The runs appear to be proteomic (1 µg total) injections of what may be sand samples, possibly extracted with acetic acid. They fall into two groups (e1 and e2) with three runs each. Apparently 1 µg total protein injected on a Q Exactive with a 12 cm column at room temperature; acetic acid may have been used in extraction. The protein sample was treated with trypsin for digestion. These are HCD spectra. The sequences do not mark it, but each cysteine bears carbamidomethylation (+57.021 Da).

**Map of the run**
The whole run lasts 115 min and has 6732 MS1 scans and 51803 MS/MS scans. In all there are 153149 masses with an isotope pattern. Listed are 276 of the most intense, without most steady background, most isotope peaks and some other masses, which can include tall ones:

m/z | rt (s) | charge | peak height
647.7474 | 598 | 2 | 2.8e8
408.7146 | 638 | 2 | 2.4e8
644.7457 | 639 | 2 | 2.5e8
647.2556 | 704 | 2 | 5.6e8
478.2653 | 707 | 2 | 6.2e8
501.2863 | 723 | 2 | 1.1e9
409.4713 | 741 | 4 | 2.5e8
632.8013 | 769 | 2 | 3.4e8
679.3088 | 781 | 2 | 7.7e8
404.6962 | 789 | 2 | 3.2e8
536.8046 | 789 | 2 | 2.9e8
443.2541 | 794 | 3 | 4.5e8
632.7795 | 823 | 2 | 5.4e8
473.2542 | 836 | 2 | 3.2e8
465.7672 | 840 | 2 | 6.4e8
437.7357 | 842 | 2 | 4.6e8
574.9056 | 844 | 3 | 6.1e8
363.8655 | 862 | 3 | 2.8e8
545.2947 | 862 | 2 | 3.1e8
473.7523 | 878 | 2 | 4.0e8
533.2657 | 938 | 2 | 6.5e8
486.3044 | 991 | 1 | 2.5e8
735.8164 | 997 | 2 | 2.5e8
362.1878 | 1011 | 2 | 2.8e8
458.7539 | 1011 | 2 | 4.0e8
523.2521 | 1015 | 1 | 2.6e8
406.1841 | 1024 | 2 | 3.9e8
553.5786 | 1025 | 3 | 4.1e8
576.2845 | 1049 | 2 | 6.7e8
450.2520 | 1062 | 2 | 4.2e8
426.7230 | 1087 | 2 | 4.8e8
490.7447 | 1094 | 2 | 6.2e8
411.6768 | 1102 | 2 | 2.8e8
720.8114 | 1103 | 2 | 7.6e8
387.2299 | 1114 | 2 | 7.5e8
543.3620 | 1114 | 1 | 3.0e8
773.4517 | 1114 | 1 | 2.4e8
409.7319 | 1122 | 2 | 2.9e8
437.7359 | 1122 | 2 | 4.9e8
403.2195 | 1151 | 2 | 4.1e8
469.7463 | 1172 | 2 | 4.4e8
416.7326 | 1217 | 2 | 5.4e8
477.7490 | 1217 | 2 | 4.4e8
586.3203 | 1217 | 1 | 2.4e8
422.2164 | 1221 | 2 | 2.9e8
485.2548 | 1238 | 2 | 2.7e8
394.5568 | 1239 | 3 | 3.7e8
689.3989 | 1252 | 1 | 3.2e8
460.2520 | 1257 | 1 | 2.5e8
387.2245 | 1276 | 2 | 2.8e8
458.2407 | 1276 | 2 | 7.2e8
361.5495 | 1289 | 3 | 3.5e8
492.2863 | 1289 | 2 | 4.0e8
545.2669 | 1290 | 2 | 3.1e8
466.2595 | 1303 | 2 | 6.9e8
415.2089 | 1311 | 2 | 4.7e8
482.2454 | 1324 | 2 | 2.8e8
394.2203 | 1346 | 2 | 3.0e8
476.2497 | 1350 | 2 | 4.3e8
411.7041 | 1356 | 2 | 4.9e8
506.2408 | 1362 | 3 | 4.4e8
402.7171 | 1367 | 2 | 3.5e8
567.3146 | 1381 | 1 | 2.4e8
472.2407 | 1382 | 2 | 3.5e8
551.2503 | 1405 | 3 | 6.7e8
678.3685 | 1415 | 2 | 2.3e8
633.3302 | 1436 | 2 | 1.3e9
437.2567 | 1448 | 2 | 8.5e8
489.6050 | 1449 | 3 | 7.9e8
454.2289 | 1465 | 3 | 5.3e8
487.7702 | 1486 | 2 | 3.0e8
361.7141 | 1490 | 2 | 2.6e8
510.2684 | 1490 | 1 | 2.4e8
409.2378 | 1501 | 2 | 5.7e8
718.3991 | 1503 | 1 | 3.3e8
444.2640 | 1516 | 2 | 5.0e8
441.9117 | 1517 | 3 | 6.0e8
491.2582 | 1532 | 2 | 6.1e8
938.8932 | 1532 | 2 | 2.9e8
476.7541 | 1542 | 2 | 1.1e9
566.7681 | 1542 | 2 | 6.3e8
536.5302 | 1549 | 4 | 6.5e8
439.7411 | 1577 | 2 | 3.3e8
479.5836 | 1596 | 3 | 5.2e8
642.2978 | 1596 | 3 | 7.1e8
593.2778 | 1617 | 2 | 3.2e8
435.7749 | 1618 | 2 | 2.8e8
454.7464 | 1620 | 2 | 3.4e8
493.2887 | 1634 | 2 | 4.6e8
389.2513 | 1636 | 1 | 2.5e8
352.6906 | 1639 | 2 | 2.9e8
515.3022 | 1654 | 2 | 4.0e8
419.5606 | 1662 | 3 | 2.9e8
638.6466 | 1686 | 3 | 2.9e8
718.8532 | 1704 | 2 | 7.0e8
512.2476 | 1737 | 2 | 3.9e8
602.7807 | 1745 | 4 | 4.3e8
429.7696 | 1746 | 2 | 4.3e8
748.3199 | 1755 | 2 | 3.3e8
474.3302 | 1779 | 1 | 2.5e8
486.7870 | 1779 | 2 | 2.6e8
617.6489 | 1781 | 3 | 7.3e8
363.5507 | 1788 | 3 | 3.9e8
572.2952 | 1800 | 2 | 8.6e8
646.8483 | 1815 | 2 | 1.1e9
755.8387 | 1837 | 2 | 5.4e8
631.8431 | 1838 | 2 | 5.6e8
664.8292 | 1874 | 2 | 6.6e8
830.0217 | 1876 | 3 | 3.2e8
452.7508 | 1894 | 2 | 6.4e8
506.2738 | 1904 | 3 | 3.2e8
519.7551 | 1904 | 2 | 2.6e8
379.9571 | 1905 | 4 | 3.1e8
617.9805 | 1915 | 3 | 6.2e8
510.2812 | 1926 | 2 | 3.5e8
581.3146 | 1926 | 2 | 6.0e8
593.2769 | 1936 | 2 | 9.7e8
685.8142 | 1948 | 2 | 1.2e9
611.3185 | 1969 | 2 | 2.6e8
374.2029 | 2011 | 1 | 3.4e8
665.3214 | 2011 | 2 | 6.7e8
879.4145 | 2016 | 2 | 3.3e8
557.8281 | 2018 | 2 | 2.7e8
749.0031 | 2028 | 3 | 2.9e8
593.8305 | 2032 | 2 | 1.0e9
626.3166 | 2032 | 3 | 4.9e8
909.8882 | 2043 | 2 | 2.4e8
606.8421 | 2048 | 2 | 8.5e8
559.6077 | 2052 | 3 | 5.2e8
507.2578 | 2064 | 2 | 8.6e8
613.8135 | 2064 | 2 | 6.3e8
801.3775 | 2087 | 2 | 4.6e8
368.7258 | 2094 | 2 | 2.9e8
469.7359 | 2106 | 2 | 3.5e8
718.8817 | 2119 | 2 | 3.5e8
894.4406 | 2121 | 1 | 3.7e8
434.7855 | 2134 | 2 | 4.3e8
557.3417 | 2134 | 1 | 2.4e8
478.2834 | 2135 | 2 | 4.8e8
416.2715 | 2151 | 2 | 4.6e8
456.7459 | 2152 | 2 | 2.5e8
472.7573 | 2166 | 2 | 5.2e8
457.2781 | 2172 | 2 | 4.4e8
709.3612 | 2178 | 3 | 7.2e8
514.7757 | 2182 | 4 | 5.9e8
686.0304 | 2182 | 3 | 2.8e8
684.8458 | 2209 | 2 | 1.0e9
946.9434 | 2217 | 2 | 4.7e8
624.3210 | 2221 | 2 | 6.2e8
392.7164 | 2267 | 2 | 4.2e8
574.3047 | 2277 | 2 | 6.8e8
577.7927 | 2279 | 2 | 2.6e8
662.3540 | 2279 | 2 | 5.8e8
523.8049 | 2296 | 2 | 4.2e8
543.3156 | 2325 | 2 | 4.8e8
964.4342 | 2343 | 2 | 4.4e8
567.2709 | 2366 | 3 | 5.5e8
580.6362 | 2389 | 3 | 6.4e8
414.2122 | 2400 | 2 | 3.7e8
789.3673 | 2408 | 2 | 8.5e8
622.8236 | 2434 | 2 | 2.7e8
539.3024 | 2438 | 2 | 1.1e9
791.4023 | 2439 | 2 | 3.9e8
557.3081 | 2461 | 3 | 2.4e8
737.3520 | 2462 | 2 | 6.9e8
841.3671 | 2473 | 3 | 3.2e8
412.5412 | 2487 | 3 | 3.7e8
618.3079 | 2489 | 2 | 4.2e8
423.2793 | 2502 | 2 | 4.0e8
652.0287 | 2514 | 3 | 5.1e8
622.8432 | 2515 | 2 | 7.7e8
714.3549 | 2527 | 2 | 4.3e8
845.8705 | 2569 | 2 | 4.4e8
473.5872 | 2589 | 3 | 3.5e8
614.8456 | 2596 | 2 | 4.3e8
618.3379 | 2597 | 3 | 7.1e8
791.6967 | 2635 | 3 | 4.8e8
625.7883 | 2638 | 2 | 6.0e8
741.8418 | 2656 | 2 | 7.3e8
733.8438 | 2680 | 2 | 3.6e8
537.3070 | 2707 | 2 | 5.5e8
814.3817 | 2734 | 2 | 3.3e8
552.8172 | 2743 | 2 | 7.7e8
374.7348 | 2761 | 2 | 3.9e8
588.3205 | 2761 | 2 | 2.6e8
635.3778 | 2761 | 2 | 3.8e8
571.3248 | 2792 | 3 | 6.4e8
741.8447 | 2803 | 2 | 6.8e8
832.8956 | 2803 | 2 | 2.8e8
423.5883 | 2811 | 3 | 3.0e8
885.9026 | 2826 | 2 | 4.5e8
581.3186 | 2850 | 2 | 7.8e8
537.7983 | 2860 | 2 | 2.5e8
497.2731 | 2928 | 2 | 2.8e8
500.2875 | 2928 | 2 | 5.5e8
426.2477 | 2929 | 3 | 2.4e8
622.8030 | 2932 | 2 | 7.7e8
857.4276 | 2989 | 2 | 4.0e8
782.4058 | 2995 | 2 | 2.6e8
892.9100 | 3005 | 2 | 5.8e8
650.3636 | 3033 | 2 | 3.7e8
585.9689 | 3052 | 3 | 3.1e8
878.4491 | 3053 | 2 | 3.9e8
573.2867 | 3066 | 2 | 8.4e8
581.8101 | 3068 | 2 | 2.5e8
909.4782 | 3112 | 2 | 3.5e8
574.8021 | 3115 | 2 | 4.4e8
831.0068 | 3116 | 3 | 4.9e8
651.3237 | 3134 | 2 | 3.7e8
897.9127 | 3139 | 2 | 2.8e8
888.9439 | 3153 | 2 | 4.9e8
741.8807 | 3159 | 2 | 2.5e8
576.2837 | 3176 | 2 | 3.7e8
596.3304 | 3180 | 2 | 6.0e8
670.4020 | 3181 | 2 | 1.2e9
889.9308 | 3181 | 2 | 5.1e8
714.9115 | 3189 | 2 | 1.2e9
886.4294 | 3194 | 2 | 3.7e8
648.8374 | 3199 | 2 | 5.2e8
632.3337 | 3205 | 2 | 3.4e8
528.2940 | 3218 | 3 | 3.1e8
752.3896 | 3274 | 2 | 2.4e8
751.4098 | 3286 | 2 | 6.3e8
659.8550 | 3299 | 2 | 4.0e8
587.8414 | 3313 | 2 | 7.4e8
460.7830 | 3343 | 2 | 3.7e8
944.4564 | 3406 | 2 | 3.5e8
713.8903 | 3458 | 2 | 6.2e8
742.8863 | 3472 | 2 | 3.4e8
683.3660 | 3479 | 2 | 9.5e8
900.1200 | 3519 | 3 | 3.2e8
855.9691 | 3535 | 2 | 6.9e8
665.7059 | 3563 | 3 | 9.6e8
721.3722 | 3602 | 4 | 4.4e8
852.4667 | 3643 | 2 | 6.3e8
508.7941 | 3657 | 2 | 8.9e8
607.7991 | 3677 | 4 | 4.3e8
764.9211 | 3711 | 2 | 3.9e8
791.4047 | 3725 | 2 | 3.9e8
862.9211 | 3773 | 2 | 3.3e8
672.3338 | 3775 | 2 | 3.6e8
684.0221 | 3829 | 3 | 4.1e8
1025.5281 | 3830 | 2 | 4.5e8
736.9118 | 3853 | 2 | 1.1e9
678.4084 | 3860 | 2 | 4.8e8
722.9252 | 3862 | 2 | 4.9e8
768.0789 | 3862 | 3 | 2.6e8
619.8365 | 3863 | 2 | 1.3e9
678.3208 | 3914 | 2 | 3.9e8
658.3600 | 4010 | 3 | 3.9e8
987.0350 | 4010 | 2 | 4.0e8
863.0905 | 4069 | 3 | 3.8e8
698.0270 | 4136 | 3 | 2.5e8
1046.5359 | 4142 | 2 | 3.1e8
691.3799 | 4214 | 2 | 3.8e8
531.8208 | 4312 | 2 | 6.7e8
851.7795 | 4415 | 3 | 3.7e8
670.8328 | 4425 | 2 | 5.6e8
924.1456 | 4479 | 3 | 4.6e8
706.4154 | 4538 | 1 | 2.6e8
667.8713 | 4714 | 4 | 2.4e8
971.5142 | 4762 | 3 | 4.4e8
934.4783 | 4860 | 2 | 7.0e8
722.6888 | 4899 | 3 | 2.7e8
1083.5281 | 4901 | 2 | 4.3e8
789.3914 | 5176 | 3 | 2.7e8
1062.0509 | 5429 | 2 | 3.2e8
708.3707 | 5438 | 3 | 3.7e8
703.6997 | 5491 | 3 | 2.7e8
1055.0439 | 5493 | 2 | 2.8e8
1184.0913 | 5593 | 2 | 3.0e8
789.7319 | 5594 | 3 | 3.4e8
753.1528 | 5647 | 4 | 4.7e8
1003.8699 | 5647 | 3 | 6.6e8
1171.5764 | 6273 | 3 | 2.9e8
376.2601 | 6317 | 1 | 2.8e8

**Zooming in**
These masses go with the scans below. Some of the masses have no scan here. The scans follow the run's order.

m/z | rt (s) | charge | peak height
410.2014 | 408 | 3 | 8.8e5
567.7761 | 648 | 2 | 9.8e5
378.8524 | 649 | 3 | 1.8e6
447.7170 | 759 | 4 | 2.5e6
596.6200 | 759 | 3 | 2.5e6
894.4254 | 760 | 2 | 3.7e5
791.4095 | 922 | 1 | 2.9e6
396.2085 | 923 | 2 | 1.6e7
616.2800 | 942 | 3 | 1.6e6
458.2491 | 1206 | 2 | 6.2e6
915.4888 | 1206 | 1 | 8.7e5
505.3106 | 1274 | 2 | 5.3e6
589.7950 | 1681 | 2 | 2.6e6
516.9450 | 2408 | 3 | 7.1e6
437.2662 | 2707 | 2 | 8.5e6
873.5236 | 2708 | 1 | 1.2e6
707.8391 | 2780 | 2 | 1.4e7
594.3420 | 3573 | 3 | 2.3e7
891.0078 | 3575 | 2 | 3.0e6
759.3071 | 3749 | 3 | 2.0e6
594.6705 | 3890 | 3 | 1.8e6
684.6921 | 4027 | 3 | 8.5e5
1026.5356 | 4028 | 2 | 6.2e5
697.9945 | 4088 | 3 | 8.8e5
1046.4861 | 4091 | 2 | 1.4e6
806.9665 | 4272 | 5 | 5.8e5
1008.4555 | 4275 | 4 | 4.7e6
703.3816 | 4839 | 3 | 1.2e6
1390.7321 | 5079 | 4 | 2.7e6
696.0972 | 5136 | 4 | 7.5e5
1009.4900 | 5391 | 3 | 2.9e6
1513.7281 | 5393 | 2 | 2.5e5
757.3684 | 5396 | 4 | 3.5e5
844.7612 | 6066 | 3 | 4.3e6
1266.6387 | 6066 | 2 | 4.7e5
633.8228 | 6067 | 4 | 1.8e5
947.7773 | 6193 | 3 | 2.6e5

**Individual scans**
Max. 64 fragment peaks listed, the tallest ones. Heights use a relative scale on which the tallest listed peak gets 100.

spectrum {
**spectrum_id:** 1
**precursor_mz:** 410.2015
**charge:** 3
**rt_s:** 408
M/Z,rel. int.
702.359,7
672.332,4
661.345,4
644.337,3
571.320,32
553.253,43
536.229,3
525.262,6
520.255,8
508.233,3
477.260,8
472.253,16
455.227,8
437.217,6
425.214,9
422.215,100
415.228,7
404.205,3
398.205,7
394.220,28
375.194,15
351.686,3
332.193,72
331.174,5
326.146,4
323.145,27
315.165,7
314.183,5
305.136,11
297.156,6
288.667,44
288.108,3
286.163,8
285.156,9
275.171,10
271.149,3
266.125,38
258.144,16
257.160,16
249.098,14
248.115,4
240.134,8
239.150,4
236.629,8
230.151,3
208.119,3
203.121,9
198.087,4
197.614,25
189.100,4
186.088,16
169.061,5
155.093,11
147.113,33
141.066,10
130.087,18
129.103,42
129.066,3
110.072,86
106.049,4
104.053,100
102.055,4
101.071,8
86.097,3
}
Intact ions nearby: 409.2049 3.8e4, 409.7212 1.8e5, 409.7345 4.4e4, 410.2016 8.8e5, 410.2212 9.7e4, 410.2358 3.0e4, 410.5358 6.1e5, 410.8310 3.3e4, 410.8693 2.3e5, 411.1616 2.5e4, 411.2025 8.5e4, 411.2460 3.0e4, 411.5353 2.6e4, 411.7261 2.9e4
Proposed peptide: HKQFHADMSK (less likely, 35%)
Interpreted peaks: 101.071 (Q immonium), 104.053 (M immonium), 110.072 (H immonium), 129.103 (y1-H2O), 130.087 (y1-NH3), 147.113 (y1), 189.100 (b3-NH3²⁺), 197.614 (b3²⁺), 271.149 (b4²⁺), 375.194 (b6²⁺), 394.220 (b3)

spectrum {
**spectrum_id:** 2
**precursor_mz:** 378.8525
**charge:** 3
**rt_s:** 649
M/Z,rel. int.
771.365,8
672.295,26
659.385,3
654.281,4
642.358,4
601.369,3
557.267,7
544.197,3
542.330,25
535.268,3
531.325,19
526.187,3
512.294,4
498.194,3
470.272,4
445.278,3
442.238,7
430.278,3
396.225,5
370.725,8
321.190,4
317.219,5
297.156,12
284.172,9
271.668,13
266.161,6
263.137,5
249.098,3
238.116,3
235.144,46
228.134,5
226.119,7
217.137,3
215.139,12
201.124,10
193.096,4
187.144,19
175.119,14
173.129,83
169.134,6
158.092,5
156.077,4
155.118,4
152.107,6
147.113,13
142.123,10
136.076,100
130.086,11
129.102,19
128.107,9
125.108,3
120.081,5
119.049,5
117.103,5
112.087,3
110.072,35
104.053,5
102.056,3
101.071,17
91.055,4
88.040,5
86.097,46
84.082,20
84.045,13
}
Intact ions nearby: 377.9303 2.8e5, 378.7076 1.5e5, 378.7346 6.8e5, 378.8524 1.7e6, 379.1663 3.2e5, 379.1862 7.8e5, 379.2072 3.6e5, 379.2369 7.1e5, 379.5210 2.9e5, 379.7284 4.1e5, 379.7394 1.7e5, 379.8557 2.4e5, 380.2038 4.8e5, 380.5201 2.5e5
Proposed peptide: TVYVDDGTHK (almost certain, 99%)
Interpreted peaks: 84.082 (K-NH3 immonium), 88.040 (D immonium), 110.072 (H immonium), 129.102 (y1-H2O), 130.086 (y1-NH3), 136.076 (Y immonium), 147.113 (y1), 173.129 (a2), 201.124 (b2), 235.144 (VY-CO internal), 263.137 (VY internal), 266.161 (y2-H2O), 284.172 (y2), 442.238 (y4), 557.267 (y5), 654.281 (y6-H2O), 672.295 (y6), 771.365 (y7)

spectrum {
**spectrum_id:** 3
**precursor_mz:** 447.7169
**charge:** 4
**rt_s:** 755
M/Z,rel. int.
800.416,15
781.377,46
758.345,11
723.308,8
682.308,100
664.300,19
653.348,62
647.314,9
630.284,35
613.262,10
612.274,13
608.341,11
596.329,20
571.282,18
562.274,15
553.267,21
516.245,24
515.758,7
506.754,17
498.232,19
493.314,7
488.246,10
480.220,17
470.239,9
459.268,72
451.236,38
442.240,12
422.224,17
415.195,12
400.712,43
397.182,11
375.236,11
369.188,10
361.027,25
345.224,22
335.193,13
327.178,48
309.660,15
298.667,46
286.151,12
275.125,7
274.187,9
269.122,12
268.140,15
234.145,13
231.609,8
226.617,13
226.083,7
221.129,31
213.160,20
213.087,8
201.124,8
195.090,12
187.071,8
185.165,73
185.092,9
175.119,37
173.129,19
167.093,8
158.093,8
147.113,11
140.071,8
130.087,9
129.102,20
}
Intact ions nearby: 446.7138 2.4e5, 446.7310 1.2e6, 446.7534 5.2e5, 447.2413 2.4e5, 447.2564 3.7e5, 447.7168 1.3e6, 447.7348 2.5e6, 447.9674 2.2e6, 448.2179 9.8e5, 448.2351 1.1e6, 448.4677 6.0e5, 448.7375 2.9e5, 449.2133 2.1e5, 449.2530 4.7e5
Proposed peptide: ERETNQETFGHNAVR (almost certain, 99%)
Interpreted peaks: 158.093 (y1-NH3), 175.119 (y1), 268.140 (b2-H2O), 269.122 (b2-NH3), 274.187 (y2), 286.151 (b2), 298.667 (y5²⁺), 327.178 (y6²⁺), 345.224 (y3), 397.182 (b3-H2O), 400.712 (y7²⁺), 415.195 (b3), 442.240 (y4-NH3), 451.236 (y8²⁺), 459.268 (y4), 488.246 (a4), 498.232 (b4-H2O), 506.754 (y9-H2O²⁺), 515.758 (y9²⁺), 516.245 (b4), 596.329 (y5), 612.274 (b5-H2O), 613.262 (b5-NH3), 630.284 (b5), 653.348 (y6), 758.345 (b6), 800.416 (y7)
Probable second peptide in the scan: IVEMSTSK, 2+, precursor 447.73. Ions: 147.113 (y1), 213.160 (b2), 234.145 (y2), 335.193 (y3), 422.224 (y4), 553.267 (y5), 682.308 (y6), 781.377 (y7)

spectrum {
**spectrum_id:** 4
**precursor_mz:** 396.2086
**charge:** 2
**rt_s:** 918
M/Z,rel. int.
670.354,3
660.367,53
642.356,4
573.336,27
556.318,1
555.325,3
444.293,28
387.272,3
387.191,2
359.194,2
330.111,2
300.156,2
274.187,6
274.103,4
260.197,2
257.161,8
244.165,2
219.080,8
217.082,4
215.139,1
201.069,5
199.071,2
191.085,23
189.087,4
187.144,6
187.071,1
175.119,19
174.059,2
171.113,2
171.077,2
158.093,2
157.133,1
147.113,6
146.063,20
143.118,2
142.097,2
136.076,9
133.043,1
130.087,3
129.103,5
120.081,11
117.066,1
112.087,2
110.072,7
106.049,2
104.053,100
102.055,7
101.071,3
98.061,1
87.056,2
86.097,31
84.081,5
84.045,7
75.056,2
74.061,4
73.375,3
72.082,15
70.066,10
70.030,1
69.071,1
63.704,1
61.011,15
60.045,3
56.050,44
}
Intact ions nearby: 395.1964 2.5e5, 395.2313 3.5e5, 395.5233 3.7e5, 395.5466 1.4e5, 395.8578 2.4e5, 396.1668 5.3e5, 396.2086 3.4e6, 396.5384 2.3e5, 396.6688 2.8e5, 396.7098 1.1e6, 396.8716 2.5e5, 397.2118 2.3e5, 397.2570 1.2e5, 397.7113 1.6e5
Proposed peptide: MSEGIVR (almost certain, 99%)
Interpreted peaks: 60.045 (S immonium), 72.082 (V immonium), 84.045 (E-H2O immonium), 86.097 (L/I immonium), 102.055 (E immonium), 104.053 (M immonium), 112.087 (R-NH3 immonium), 143.118 (GI-CO internal), 158.093 (y1-NH3), 171.113 (GI internal), 175.119 (y1), 187.071 (EG internal), 189.087 (SE-CO internal), 191.085 (a2), 199.071 (SE-H2O internal), 201.069 (b2-H2O), 217.082 (SE internal), 219.080 (b2), 257.161 (y2-NH3), 274.103 (SEG internal), 274.187 (y2), 300.156 (EGI internal), 330.111 (b3-H2O), 387.191 (SEGI internal), 387.272 (y3), 444.293 (y4), 555.325 (y5-H2O), 573.336 (y5), 642.356 (y6-H2O), 660.367 (y6)

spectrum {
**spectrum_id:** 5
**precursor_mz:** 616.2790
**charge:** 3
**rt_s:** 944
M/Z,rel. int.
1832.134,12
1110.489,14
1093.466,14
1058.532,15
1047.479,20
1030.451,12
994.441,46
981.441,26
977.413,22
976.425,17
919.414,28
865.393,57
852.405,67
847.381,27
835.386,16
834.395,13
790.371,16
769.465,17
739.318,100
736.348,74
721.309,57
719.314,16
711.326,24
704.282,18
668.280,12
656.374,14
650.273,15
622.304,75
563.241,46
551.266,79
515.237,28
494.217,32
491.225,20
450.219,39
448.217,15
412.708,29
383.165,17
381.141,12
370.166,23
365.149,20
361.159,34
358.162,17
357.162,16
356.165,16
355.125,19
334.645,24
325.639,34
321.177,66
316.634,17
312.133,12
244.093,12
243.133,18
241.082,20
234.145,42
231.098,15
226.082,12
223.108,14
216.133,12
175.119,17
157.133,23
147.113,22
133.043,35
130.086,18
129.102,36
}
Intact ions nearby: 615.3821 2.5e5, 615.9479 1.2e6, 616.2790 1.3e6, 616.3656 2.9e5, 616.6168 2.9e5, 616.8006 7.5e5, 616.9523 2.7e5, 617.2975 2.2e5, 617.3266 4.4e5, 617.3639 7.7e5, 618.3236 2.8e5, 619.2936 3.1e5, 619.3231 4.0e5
Proposed peptide: unknown

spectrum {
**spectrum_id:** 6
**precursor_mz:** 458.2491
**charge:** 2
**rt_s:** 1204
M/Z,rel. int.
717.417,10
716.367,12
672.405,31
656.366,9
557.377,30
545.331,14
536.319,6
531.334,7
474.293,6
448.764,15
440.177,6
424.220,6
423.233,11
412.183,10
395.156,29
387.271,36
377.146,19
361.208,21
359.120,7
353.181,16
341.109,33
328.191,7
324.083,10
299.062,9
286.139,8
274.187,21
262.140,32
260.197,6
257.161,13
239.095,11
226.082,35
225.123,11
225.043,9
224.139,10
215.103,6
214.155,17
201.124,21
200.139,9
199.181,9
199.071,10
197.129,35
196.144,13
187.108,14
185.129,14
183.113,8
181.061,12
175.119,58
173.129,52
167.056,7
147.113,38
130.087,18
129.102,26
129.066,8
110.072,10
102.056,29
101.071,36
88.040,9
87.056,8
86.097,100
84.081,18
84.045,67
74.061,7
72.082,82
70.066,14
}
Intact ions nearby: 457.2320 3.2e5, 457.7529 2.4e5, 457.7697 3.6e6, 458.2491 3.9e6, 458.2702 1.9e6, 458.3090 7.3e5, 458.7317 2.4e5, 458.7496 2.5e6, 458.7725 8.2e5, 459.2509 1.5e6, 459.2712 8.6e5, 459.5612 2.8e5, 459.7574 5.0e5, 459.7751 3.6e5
Proposed peptide: ENDVALVR (almost certain, 99%)
Interpreted peaks: 72.082 (V immonium), 84.045 (E-H2O immonium), 86.097 (L/I immonium), 87.056 (N immonium), 88.040 (D immonium), 102.056 (a1), 175.119 (y1), 226.082 (b2-H2O), 257.161 (y2-NH3), 274.187 (y2), 286.139 (DVA internal), 328.191 (y6-NH3²⁺), 341.109 (b3-H2O), 359.120 (b3), 387.271 (y3), 440.177 (b4-H2O), 557.377 (y5), 672.405 (y6)

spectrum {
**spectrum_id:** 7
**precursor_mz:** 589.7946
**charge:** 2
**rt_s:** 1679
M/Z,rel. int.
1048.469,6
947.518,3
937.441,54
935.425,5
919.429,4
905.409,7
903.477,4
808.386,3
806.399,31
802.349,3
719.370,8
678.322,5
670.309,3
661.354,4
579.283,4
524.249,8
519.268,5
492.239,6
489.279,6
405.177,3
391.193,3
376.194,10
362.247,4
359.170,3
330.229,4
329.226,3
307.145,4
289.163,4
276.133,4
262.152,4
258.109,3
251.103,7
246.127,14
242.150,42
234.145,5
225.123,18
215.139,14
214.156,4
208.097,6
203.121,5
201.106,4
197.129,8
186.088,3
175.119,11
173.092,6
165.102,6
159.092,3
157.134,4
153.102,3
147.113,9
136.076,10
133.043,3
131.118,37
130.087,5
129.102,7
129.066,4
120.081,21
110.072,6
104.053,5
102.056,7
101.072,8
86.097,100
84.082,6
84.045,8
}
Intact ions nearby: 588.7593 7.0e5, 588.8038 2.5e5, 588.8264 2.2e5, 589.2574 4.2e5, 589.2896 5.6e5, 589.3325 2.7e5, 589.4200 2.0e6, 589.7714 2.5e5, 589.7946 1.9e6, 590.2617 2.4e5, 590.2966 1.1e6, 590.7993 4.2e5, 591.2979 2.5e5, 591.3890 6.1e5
Proposed peptide: LQMSETLSGGR (almost certain, 99%)
Interpreted peaks: 84.045 (E-H2O immonium), 86.097 (L/I immonium), 101.072 (Q immonium), 102.056 (E immonium), 104.053 (M immonium), 175.119 (y1), 197.129 (TL-H2O internal), 214.156 (a2), 215.139 (TL internal), 225.123 (b2-NH3), 242.150 (b2), 289.163 (y3), 359.170 (y4-NH3), 376.194 (y4), 489.279 (y5), 524.249 (y10-H2O²⁺), 719.370 (y7), 806.399 (y8), 919.429 (y9-H2O), 937.441 (y9), 1048.469 (y10-NH3)

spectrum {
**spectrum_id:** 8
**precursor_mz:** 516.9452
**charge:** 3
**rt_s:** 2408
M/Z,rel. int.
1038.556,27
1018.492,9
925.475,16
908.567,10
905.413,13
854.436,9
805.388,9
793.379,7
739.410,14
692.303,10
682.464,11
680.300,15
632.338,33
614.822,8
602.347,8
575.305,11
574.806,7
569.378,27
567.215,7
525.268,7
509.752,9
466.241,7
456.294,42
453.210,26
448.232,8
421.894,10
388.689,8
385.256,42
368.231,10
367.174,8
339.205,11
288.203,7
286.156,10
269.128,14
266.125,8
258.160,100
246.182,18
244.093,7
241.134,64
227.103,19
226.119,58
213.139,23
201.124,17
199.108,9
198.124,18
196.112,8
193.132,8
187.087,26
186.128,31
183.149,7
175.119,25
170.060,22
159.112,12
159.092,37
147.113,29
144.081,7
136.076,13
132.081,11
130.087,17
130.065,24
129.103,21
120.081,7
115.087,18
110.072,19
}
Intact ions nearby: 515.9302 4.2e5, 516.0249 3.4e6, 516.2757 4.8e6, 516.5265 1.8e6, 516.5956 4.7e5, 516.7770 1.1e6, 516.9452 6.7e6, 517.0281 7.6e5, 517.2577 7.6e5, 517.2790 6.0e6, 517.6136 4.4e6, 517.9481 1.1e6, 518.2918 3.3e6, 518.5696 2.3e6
Proposed peptide: WVPQLADHNEIVK (almost certain, 99%)
Interpreted peaks: 110.072 (H immonium), 129.103 (y1-H2O), 130.087 (y1-NH3), 147.113 (y1), 159.092 (W immonium), 246.182 (y2), 258.160 (a2), 286.156 (b2), 339.205 (PQL internal), 421.894 (y11³⁺), 525.268 (PQLAD internal), 574.806 (y10-H2O²⁺), 602.347 (y5), 632.338 (y11²⁺), 739.410 (y6), 854.436 (y7), 925.475 (y8), 1038.556 (y9)
Probable second peptide in the scan: GAHTVTTQNNEPELLAPLR, 4+, precursor 516.02. Ions: 175.119 (y1), 266.125 (b3), 288.203 (y2), 367.174 (b4), 385.256 (y3), 456.294 (y4), 466.241 (b5), 569.378 (y5), 682.464 (y6)

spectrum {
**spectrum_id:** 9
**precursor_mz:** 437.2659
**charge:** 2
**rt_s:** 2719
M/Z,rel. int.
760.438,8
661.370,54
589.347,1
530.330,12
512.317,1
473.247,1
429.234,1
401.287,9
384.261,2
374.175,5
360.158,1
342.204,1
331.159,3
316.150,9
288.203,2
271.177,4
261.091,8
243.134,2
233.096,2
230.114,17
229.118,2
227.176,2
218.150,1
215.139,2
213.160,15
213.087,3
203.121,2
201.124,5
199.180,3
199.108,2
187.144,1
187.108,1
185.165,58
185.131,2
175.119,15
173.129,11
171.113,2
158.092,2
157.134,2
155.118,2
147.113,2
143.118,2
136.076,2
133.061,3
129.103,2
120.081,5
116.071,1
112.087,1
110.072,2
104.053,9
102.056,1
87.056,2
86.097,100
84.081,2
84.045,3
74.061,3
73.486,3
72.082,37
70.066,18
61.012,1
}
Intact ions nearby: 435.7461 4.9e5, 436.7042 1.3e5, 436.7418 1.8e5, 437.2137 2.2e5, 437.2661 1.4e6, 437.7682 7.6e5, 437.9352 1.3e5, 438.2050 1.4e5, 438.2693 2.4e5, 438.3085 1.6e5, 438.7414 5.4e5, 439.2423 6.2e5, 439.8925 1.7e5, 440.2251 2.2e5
Proposed peptide: LVMELIR (almost certain, 99%)
Interpreted peaks: 72.082 (V immonium), 84.045 (E-H2O immonium), 86.097 (L/I immonium), 102.056 (E immonium), 104.053 (M immonium), 112.087 (R-NH3 immonium), 158.092 (y1-NH3), 175.119 (y1), 185.165 (a2), 199.180 (LI-CO internal), 213.160 (b2), 215.139 (EL-CO internal), 227.176 (LI internal), 233.096 (ME-CO internal), 243.134 (EL internal), 261.091 (ME internal), 271.177 (y2-NH3), 288.203 (y2), 360.158 (VME internal), 374.175 (MEL internal), 384.261 (y3-NH3), 401.287 (y3), 473.247 (b4), 512.317 (y4-H2O), 530.330 (y4), 661.370 (y5), 760.438 (y6)

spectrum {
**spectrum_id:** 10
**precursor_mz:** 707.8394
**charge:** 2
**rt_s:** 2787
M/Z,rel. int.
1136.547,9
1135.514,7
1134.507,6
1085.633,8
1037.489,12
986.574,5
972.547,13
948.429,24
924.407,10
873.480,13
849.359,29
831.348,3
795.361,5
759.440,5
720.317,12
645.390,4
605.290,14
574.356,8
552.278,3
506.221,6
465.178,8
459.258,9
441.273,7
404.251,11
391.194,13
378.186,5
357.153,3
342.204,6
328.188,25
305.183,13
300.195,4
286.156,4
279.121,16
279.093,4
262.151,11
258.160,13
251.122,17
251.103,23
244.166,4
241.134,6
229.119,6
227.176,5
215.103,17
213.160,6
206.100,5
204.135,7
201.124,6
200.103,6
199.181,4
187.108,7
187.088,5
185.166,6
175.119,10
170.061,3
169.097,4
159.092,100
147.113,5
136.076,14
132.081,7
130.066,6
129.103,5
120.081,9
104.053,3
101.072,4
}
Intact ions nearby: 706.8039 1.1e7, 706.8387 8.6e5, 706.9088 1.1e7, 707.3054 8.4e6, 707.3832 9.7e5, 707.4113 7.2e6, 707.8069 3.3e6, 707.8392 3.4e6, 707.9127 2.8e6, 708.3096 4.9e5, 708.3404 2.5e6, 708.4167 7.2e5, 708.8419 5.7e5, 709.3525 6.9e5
Proposed peptide: MFVLEQEEYAR (highly likely, 85%)
Interpreted peaks: 101.072 (Q immonium), 104.053 (M immonium), 120.081 (F immonium), 136.076 (Y immonium), 175.119 (y1), 251.122 (a2), 378.186 (b3), 795.361 (y6), 924.407 (y7), 1037.489 (y8), 1136.547 (y9)

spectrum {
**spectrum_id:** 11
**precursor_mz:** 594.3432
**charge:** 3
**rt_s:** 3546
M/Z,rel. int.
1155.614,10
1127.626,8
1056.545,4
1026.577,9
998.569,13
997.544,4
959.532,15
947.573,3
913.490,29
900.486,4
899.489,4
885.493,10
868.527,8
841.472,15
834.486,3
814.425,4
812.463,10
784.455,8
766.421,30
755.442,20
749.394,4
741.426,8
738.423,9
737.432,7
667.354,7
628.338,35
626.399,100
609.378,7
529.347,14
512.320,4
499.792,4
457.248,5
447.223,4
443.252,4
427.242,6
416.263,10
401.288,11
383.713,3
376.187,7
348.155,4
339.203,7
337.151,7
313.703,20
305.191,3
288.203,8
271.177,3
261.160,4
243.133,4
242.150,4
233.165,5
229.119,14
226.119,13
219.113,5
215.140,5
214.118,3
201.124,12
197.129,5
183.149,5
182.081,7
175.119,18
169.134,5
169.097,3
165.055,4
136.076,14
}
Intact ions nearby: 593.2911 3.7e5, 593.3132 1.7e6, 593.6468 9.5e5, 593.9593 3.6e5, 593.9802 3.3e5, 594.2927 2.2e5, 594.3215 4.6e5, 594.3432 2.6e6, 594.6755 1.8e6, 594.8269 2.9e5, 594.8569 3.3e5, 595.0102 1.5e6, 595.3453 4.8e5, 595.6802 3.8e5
Proposed peptide: VNGRPLEFLEPQILR (almost certain, 99%)
Interpreted peaks: 175.119 (y1), 214.118 (b2), 215.140 (LE-CO internal), 226.119 (PQ internal), 233.165 (FL-CO internal), 242.150 (QI internal), 243.133 (LE internal), 261.160 (FL internal), 271.177 (y2-NH3), 288.203 (y2), 305.191 (y5-NH3²⁺), 313.703 (y5²⁺), 339.203 (PQI internal), 383.713 (b7²⁺), 401.288 (y3), 427.242 (b4), 457.248 (b8²⁺), 499.792 (y8-NH3²⁺), 512.320 (y4-NH3), 529.347 (y4), 609.378 (y5-NH3), 626.399 (y5), 737.432 (y6-H2O), 738.423 (a7), 749.394 (b7-NH3), 755.442 (y6), 766.421 (b7), 784.455 (y13²⁺), 841.472 (y14²⁺), 868.527 (y7), 885.493 (a8), 913.490 (b8), 998.569 (y8-NH3), 1026.577 (b9), 1127.626 (a10), 1155.614 (b10)

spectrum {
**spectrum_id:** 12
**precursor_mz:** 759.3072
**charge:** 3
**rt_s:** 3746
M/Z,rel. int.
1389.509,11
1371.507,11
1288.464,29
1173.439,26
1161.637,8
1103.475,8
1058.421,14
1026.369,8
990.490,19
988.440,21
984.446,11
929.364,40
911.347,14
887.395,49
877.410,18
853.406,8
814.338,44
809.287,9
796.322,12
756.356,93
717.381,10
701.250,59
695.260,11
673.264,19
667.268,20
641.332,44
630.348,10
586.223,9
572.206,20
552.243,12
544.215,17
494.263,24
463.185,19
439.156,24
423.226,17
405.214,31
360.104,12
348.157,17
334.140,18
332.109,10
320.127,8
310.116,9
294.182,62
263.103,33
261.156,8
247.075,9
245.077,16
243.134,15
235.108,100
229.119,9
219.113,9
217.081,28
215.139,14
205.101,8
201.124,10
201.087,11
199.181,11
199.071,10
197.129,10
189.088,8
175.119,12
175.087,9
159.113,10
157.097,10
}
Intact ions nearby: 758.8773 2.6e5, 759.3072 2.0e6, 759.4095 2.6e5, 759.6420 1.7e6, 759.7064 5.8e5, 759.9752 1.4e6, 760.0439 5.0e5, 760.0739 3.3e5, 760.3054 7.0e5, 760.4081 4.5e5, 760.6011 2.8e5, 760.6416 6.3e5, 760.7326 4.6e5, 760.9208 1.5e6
Proposed peptide: DFGDHEIDEDDTMDFAEFK (almost certain, 99%)
Interpreted peaks: 189.088 (DT-CO internal), 199.071 (DT-H2O internal), 201.087 (AE internal), 201.124 (ID-CO internal), 215.139 (EI-CO internal), 217.081 (DT internal), 219.113 (FA internal), 229.119 (ID internal), 235.108 (a2), 243.134 (EI internal), 245.077 (DE internal), 247.075 (MD internal), 263.103 (b2), 294.182 (y2), 310.116 (GDH internal), 320.127 (b3), 332.109 (DDT internal), 334.140 (DFA internal), 348.157 (FAE internal), 360.104 (DED internal), 405.214 (y3-H2O), 423.226 (y3), 439.156 (GDHE internal), 463.185 (DFAE internal), 494.263 (y4), 544.215 (a5), 552.243 (y9²⁺), 572.206 (b5), 641.332 (y5), 673.264 (a6), 695.260 (b12²⁺), 701.250 (b6), 756.356 (y6), 796.322 (b7-H2O), 809.287 (b14-H2O²⁺), 814.338 (b7), 887.395 (y7), 911.347 (b8-H2O), 929.364 (b8), 988.440 (y8), 1058.421 (b9), 1103.475 (y9), 1173.439 (b10), 1288.464 (b11), 1371.507 (b12-H2O), 1389.509 (b12)

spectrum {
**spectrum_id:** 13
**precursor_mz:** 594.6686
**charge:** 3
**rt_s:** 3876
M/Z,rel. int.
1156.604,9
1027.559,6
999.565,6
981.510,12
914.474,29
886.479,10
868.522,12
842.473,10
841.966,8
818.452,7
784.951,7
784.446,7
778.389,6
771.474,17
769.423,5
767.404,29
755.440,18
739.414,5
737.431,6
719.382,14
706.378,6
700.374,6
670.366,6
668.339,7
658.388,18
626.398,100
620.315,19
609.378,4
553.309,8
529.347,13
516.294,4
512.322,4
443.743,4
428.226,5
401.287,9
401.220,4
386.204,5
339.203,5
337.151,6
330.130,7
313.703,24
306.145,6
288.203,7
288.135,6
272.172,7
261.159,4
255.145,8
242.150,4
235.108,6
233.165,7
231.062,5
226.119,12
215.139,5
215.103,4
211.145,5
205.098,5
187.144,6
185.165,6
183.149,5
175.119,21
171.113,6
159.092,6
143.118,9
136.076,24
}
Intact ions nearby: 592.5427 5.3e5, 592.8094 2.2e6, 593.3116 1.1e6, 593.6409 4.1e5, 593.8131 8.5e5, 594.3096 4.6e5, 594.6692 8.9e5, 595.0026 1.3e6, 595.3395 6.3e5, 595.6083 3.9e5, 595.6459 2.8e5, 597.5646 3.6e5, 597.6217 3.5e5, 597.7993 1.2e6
Relative to scan 11, this peptide measures about 0.98 Da heavier. The peaks in common include scan 11's y2, y3, y4, y5, y5²⁺, y6, y7 and y13²⁺. Shifted by that mass: that scan's b4 to 428.226, b7 to 767.404, b8 to 914.474, b9 to 1027.559, b10 to 1156.604.
Proposed peptide: VN(deam)GRPLEFLEPQILR (highly likely, 90%)
Interpreted peaks: 175.119 (y1), 183.149 (PL-CO internal), 211.145 (PL internal), 215.103 (b2), 226.119 (PQ internal), 233.165 (FL-CO internal), 242.150 (QI internal), 261.159 (FL internal), 288.203 (y2), 313.703 (y5²⁺), 339.203 (PQI internal), 401.287 (y3), 428.226 (b4), 512.322 (y4-NH3), 529.347 (y4), 609.378 (y5-NH3), 626.398 (y5), 737.431 (y6-H2O), 739.414 (a7), 755.440 (y6), 767.404 (b7), 784.446 (y13²⁺), 784.951 (y13²⁺ isotope), 841.966 (y14²⁺), 842.473 (y14²⁺ isotope), 868.522 (y7), 886.479 (a8), 914.474 (b8), 999.565 (a9), 1027.559 (b9), 1156.604 (b10)

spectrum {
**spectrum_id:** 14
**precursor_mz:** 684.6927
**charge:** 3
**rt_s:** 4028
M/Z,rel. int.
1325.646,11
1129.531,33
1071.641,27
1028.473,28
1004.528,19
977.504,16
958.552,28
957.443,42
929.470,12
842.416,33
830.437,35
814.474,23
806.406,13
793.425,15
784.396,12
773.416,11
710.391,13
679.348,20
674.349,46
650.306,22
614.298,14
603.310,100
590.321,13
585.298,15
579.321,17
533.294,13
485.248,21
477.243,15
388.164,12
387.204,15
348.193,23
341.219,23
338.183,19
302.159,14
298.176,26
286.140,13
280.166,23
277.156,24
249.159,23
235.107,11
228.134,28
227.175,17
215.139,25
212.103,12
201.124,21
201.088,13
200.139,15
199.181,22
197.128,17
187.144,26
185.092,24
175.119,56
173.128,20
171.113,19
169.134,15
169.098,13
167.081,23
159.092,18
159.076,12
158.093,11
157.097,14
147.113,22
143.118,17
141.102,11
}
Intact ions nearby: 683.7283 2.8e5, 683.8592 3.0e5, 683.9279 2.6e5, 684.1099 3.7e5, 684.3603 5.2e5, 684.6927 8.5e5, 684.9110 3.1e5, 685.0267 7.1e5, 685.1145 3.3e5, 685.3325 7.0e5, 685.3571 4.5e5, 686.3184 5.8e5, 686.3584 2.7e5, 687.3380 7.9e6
Proposed peptide: ILNLCLPVTADYNQVYR (almost certain, 99%)
Interpreted peaks: 158.093 (y1-NH3), 175.119 (y1), 199.181 (a2), 227.175 (b2), 280.166 (PVT-H2O internal), 298.176 (PVT internal), 338.183 (y2), 341.219 (b3), 387.204 (LCL internal), 388.164 (NLC internal), 679.348 (y5), 710.391 (b6-NH3), 842.416 (y6), 957.443 (y7), 1028.473 (y8), 1129.531 (y9), 1325.646 (y11)

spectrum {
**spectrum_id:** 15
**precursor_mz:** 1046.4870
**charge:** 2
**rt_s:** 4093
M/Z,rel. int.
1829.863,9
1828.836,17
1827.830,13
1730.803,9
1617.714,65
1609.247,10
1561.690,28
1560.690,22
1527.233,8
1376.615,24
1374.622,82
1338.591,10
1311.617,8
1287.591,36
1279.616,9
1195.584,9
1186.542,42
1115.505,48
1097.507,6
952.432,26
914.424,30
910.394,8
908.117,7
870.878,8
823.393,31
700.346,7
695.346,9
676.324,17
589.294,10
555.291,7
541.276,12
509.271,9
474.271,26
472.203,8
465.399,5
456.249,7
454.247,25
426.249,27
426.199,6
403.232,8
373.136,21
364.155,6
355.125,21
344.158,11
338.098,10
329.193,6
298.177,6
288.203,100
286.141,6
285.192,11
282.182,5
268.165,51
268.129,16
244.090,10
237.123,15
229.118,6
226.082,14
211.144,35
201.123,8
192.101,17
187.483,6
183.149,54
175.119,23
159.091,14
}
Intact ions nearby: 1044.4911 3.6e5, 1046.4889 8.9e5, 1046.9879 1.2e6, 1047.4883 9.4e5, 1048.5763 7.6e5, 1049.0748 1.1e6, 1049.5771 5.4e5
Proposed peptide: YTPLGWSTAYEFSDADLR (almost certain, 99%)
Interpreted peaks: 159.091 (W immonium), 175.119 (y1), 183.149 (PL-CO internal), 201.123 (DL-CO internal), 211.144 (PL internal), 229.118 (DL internal), 237.123 (a2), 268.165 (PLG internal), 288.203 (y2), 344.158 (b3-H2O), 403.232 (y3), 454.247 (PLGW internal), 456.249 (y4-H2O), 474.271 (y4), 541.276 (PLGWS internal), 589.294 (y5), 676.324 (y6), 700.346 (b6-H2O), 823.393 (y7), 914.424 (y16²⁺), 952.432 (y8), 1097.507 (y9-H2O), 1115.505 (y9), 1186.542 (y10), 1287.591 (y11), 1374.622 (y12), 1560.690 (y13), 1561.690 (y13 isotope), 1617.714 (y14), 1730.803 (y15), 1827.830 (y16), 1828.836 (y16 isotope)

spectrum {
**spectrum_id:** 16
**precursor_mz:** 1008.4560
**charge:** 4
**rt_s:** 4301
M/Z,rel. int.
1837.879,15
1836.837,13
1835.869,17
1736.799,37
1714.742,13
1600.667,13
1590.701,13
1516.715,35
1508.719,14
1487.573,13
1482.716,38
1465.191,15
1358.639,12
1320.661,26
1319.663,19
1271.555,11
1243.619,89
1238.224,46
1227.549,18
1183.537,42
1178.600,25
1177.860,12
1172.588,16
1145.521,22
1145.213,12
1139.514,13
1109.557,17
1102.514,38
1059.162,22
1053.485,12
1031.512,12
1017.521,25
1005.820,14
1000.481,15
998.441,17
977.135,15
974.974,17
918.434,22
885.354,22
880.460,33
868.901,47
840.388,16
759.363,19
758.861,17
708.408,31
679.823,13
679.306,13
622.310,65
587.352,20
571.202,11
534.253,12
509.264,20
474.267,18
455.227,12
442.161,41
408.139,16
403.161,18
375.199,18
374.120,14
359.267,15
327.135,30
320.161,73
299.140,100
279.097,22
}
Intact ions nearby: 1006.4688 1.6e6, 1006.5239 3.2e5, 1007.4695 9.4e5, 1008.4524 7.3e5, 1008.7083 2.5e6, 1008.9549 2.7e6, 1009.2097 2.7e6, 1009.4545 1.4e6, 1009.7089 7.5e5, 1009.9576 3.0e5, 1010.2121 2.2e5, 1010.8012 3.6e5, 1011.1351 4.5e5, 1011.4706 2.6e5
Proposed peptide: GVYYDEECSSEELDHGVLLVGYGTDPEHGDYWIVK (almost certain, 99%)
Interpreted peaks: 279.097 (YD internal), 299.140 (YY-CO internal), 320.161 (b3), 327.135 (YY internal), 359.267 (y3), 374.120 (DEE internal), 408.139 (YDE internal), 442.161 (YYD internal), 509.264 (y8²⁺), 571.202 (YYDE internal), 622.310 (y10²⁺), 679.823 (y11²⁺), 708.408 (y5), 758.861 (y13²⁺), 759.363 (y13²⁺ isotope), 840.388 (y14²⁺), 868.901 (y15²⁺), 880.460 (y7), 918.434 (y16²⁺), 974.974 (y17²⁺), 1000.481 (y8-NH3), 1005.820 (y27³⁺), 1017.521 (y8), 1031.512 (y18²⁺), 1059.162 (y28³⁺), 1109.557 (y20²⁺), 1183.537 (y31³⁺), 1243.619 (y10), 1358.639 (y11), 1516.715 (y13), 1736.799 (y15), 1835.869 (y16)

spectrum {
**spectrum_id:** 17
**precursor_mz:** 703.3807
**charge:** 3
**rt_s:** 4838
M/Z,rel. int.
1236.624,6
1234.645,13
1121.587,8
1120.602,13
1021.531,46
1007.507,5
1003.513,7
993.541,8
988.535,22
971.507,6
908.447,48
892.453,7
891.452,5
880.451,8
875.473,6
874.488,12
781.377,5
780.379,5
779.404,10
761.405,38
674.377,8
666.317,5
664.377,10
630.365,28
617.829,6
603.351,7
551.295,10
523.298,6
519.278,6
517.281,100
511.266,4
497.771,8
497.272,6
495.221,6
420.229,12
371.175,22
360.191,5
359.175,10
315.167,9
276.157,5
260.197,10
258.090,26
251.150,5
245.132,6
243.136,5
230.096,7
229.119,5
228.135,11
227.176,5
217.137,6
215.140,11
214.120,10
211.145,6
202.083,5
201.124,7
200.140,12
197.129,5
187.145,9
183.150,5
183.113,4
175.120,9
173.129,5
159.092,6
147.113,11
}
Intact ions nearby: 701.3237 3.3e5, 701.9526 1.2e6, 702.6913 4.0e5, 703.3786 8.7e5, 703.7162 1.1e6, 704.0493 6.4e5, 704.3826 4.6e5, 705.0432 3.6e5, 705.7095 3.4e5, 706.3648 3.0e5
Proposed peptide: LTQAHLDELVNLMLPCLK (almost certain, 99%)
Interpreted peaks: 147.113 (y1), 183.150 (LP-CO internal), 187.145 (a2), 197.129 (b2-H2O), 200.140 (NL-CO internal), 201.124 (LD-CO internal), 211.145 (LP internal), 214.120 (VN internal), 215.140 (b2), 217.137 (LM-CO internal), 228.135 (NL internal), 229.119 (LD internal), 230.096 (PC-CO internal), 243.136 (EL internal), 245.132 (LM internal), 251.150 (HL internal), 258.090 (PC internal), 260.197 (y2), 359.175 (NLM internal), 371.175 (LPC internal), 420.229 (y3), 495.221 (HLDE internal), 511.266 (b9²⁺), 517.281 (y4), 523.298 (a5), 551.295 (b5), 617.829 (b11²⁺), 630.365 (y5), 664.377 (b6), 761.405 (y6), 779.404 (b7), 874.488 (y7), 880.451 (a8), 908.447 (b8), 971.507 (y8-NH3), 988.535 (y8), 993.541 (a9), 1003.513 (b9-H2O), 1021.531 (b9), 1120.602 (b10), 1234.645 (b11)

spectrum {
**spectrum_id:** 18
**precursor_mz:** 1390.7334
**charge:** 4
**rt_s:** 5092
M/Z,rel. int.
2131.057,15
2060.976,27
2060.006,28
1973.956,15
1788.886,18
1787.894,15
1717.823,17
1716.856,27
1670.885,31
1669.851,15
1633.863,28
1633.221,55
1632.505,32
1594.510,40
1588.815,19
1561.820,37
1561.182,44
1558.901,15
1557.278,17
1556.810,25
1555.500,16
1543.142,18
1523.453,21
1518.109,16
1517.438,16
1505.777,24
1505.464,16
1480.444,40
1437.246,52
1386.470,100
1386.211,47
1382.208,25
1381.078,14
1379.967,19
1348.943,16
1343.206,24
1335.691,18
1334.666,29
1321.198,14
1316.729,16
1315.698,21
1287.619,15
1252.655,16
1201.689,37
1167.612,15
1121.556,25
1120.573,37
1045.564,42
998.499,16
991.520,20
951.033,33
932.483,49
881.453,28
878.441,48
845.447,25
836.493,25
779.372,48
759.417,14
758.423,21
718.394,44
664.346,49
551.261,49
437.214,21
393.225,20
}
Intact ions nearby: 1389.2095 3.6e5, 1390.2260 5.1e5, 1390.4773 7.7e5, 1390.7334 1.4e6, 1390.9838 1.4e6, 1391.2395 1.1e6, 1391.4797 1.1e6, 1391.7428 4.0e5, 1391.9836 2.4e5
Proposed peptide: no peptide assigned

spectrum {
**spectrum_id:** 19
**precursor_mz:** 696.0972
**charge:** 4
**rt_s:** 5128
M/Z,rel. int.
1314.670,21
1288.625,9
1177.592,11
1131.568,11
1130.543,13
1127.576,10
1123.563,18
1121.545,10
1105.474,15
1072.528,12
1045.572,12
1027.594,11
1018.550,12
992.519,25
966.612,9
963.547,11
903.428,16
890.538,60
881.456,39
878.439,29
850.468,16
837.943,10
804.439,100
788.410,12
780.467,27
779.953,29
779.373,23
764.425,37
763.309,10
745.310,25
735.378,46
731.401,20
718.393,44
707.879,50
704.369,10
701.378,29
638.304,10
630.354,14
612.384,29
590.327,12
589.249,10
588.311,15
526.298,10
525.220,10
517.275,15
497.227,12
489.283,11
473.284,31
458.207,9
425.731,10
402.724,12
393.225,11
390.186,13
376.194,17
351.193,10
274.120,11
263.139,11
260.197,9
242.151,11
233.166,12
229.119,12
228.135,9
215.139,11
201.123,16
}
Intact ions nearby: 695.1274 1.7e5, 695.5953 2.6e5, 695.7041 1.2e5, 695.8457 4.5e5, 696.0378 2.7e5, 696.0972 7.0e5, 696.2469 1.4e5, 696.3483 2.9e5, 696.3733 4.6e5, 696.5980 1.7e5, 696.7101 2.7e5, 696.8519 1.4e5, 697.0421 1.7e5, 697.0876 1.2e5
Proposed peptide: MPSCLSSLDNFLSWNHPIVSSFIK as its M+2 isotope (highly likely, 85%)
Interpreted peaks: 260.197 (y2), 589.249 (b5), 707.879 (y12²⁺), 745.310 (b7-H2O), 763.309 (b7), 764.425 (y13²⁺), 837.943 (y14²⁺), 890.538 (y8), 1027.594 (y9), 1105.474 (b10)

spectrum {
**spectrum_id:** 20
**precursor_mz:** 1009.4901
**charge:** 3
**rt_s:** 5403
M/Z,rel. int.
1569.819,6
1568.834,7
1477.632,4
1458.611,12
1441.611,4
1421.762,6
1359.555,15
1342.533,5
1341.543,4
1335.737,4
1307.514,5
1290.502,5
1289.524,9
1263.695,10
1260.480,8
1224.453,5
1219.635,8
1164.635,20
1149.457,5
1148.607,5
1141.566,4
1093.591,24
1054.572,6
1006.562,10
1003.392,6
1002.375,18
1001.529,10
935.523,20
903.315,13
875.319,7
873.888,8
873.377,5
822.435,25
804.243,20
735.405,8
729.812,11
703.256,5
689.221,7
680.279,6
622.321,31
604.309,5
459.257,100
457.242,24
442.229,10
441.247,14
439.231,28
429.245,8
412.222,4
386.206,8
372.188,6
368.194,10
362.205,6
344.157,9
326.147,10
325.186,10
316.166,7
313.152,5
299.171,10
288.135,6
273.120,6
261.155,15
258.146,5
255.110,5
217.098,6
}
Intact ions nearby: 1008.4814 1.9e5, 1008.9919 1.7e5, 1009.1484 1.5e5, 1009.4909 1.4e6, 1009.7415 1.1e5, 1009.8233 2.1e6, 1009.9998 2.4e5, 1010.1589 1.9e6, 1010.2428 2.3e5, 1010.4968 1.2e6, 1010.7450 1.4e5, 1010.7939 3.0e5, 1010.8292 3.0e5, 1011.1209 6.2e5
Proposed peptide: AINSAPSDGGCDDVVFSAVASALSLYPTNK (almost certain, 99%)
Interpreted peaks: 255.110 (NSA-H2O internal), 258.146 (SAV internal), 261.155 (y2), 273.120 (NSA internal), 299.171 (b3), 313.152 (PTN internal), 362.205 (y3), 368.194 (b4-H2O), 386.206 (b4), 429.245 (a5), 439.231 (b5-H2O), 441.247 (y4-H2O), 442.229 (y4-NH3), 457.242 (b5), 459.257 (y4), 604.309 (y5-H2O), 622.321 (y5), 735.405 (y6), 822.435 (y7), 935.523 (y8), 1006.562 (y9), 1093.591 (y10), 1164.635 (y11), 1260.480 (b13), 1263.695 (y12), 1341.543 (b14-H2O), 1342.533 (b14-NH3), 1359.555 (b14), 1421.762 (y14), 1458.611 (b15), 1568.834 (y15)

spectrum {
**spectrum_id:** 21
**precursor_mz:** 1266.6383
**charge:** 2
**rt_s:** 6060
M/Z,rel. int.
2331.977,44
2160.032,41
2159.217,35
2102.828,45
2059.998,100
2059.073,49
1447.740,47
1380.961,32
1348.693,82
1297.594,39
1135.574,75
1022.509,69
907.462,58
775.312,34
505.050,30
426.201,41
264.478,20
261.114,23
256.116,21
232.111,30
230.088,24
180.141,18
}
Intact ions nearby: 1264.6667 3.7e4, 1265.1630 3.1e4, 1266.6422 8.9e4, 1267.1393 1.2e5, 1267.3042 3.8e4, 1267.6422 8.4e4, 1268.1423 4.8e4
Proposed peptide: QMITPVNDWVNVIDTALSSCIR (highly likely, 90%)
Interpreted peaks: 232.111 (a2), 907.462 (y8), 1022.509 (y9), 1135.574 (y10), 1348.693 (y12), 1447.740 (y13), 2160.032 (y19)

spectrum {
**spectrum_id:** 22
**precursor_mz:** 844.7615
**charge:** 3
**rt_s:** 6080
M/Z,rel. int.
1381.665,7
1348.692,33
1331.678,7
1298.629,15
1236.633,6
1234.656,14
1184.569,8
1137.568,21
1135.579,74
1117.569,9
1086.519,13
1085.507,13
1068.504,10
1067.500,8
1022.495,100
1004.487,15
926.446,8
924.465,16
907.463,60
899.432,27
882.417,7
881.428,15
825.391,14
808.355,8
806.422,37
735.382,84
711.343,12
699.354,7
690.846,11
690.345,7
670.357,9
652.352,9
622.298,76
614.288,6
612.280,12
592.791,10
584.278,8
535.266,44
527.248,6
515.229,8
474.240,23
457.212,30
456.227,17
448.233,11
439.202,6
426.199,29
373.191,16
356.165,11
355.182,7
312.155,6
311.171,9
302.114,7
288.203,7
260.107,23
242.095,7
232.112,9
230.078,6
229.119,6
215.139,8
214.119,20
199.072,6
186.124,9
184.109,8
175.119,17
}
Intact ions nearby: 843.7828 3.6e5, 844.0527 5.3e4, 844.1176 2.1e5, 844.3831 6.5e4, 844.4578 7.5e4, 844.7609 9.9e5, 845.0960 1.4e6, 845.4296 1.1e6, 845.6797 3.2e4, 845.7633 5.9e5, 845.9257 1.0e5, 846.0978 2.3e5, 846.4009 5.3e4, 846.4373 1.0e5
The same neutral mass as scan 21, at another charge and at about the same time. The peaks in common include that scan's y8, y9, y10 and y12.
Proposed peptide: QMITPVNDWVNVIDTALSSCIR (almost certain, 99%)
Interpreted peaks: 175.119 (y1), 186.124 (VN-CO internal), 214.119 (VN internal), 215.139 (IT internal), 229.119 (ID internal), 230.078 (ND internal), 232.112 (a2), 242.095 (b2-H2O), 260.107 (b2), 288.203 (y2), 302.114 (DW internal), 311.171 (PVN internal), 355.182 (b3-H2O), 356.165 (b3-NH3), 373.191 (b3), 426.199 (PVND internal), 448.233 (y3), 456.227 (b4-H2O), 457.212 (b4-NH3), 474.240 (b4), 515.229 (VNDW internal), 535.266 (y4), 612.280 (PVNDW internal), 622.298 (y5), 652.352 (b6-H2O), 670.357 (b6), 711.343 (PVNDWV internal), 735.382 (y6), 806.422 (y7), 881.428 (b8-H2O), 899.432 (b8), 907.463 (y8), 1004.487 (y9-H2O), 1022.495 (y9), 1067.500 (b9-H2O), 1068.504 (b9-H2O isotope), 1085.507 (b9), 1086.519 (b9 isotope), 1117.569 (y10-H2O), 1135.579 (y10), 1184.569 (b10), 1234.656 (y11), 1298.629 (b11), 1331.678 (y12-NH3), 1348.692 (y12)

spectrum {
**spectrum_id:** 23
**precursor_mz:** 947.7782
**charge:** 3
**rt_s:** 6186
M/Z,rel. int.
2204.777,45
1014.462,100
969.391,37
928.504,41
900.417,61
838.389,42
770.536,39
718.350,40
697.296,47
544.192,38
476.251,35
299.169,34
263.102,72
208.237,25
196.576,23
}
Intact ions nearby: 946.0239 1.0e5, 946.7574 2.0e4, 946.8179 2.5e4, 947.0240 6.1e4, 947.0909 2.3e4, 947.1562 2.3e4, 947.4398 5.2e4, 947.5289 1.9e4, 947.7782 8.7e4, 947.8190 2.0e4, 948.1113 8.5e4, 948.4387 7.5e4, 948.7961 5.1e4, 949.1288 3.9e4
Proposed peptide: FDTPGGLDDIFDAFTTLNSVNDFYR as its M+1 isotope (about even, 60%)
Interpreted peaks: 263.102 (b2), 697.296 (y5-NH3), 900.417 (y7), 1014.462 (y8)

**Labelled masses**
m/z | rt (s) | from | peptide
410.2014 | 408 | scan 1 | HKQFHADMSK (only a guess)
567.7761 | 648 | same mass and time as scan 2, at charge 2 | TVYVDDGTHK
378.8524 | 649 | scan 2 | TVYVDDGTHK
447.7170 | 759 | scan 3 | ERETNQETFGHNAVR
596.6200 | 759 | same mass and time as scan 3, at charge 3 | ERETNQETFGHNAVR
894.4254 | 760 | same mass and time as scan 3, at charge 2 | ERETNQETFGHNAVR
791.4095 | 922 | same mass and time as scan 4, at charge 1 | MSEGIVR
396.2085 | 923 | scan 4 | MSEGIVR
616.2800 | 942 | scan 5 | unknown
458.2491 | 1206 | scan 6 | ENDVALVR
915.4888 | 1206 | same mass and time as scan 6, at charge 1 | ENDVALVR
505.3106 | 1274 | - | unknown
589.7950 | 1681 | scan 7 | LQMSETLSGGR
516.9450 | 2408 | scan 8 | WVPQLADHNEIVK
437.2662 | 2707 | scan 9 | LVMELIR
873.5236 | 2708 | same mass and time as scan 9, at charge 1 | LVMELIR
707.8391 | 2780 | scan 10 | MFVLEQEEYAR
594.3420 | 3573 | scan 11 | VNGRPLEFLEPQILR
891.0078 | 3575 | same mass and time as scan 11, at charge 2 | VNGRPLEFLEPQILR
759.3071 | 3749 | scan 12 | DFGDHEIDEDDTMDFAEFK
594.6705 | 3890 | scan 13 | VN(deam)GRPLEFLEPQILR
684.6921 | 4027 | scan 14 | ILNLCLPVTADYNQVYR
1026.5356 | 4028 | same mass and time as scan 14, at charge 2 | ILNLCLPVTADYNQVYR
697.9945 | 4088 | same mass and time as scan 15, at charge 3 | YTPLGWSTAYEFSDADLR
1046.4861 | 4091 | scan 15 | YTPLGWSTAYEFSDADLR
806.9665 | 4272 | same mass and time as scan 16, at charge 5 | GVYYDEECSSEELDHGVLLVGYGTDPEHGDYWIVK
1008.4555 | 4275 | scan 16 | GVYYDEECSSEELDHGVLLVGYGTDPEHGDYWIVK
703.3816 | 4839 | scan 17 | LTQAHLDELVNLMLPCLK
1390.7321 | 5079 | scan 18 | unknown
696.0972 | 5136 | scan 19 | MPSCLSSLDNFLSWNHPIVSSFIK as its M+2 isotope
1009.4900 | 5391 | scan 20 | AINSAPSDGGCDDVVFSAVASALSLYPTNK
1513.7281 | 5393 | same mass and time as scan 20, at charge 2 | AINSAPSDGGCDDVVFSAVASALSLYPTNK
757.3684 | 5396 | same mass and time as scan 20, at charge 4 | AINSAPSDGGCDDVVFSAVASALSLYPTNK
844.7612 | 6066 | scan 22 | QMITPVNDWVNVIDTALSSCIR
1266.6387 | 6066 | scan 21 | QMITPVNDWVNVIDTALSSCIR
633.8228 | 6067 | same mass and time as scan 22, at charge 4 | QMITPVNDWVNVIDTALSSCIR
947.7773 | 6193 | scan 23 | FDTPGGLDDIFDAFTTLNSVNDFYR as its M+1 isotope (uncertain)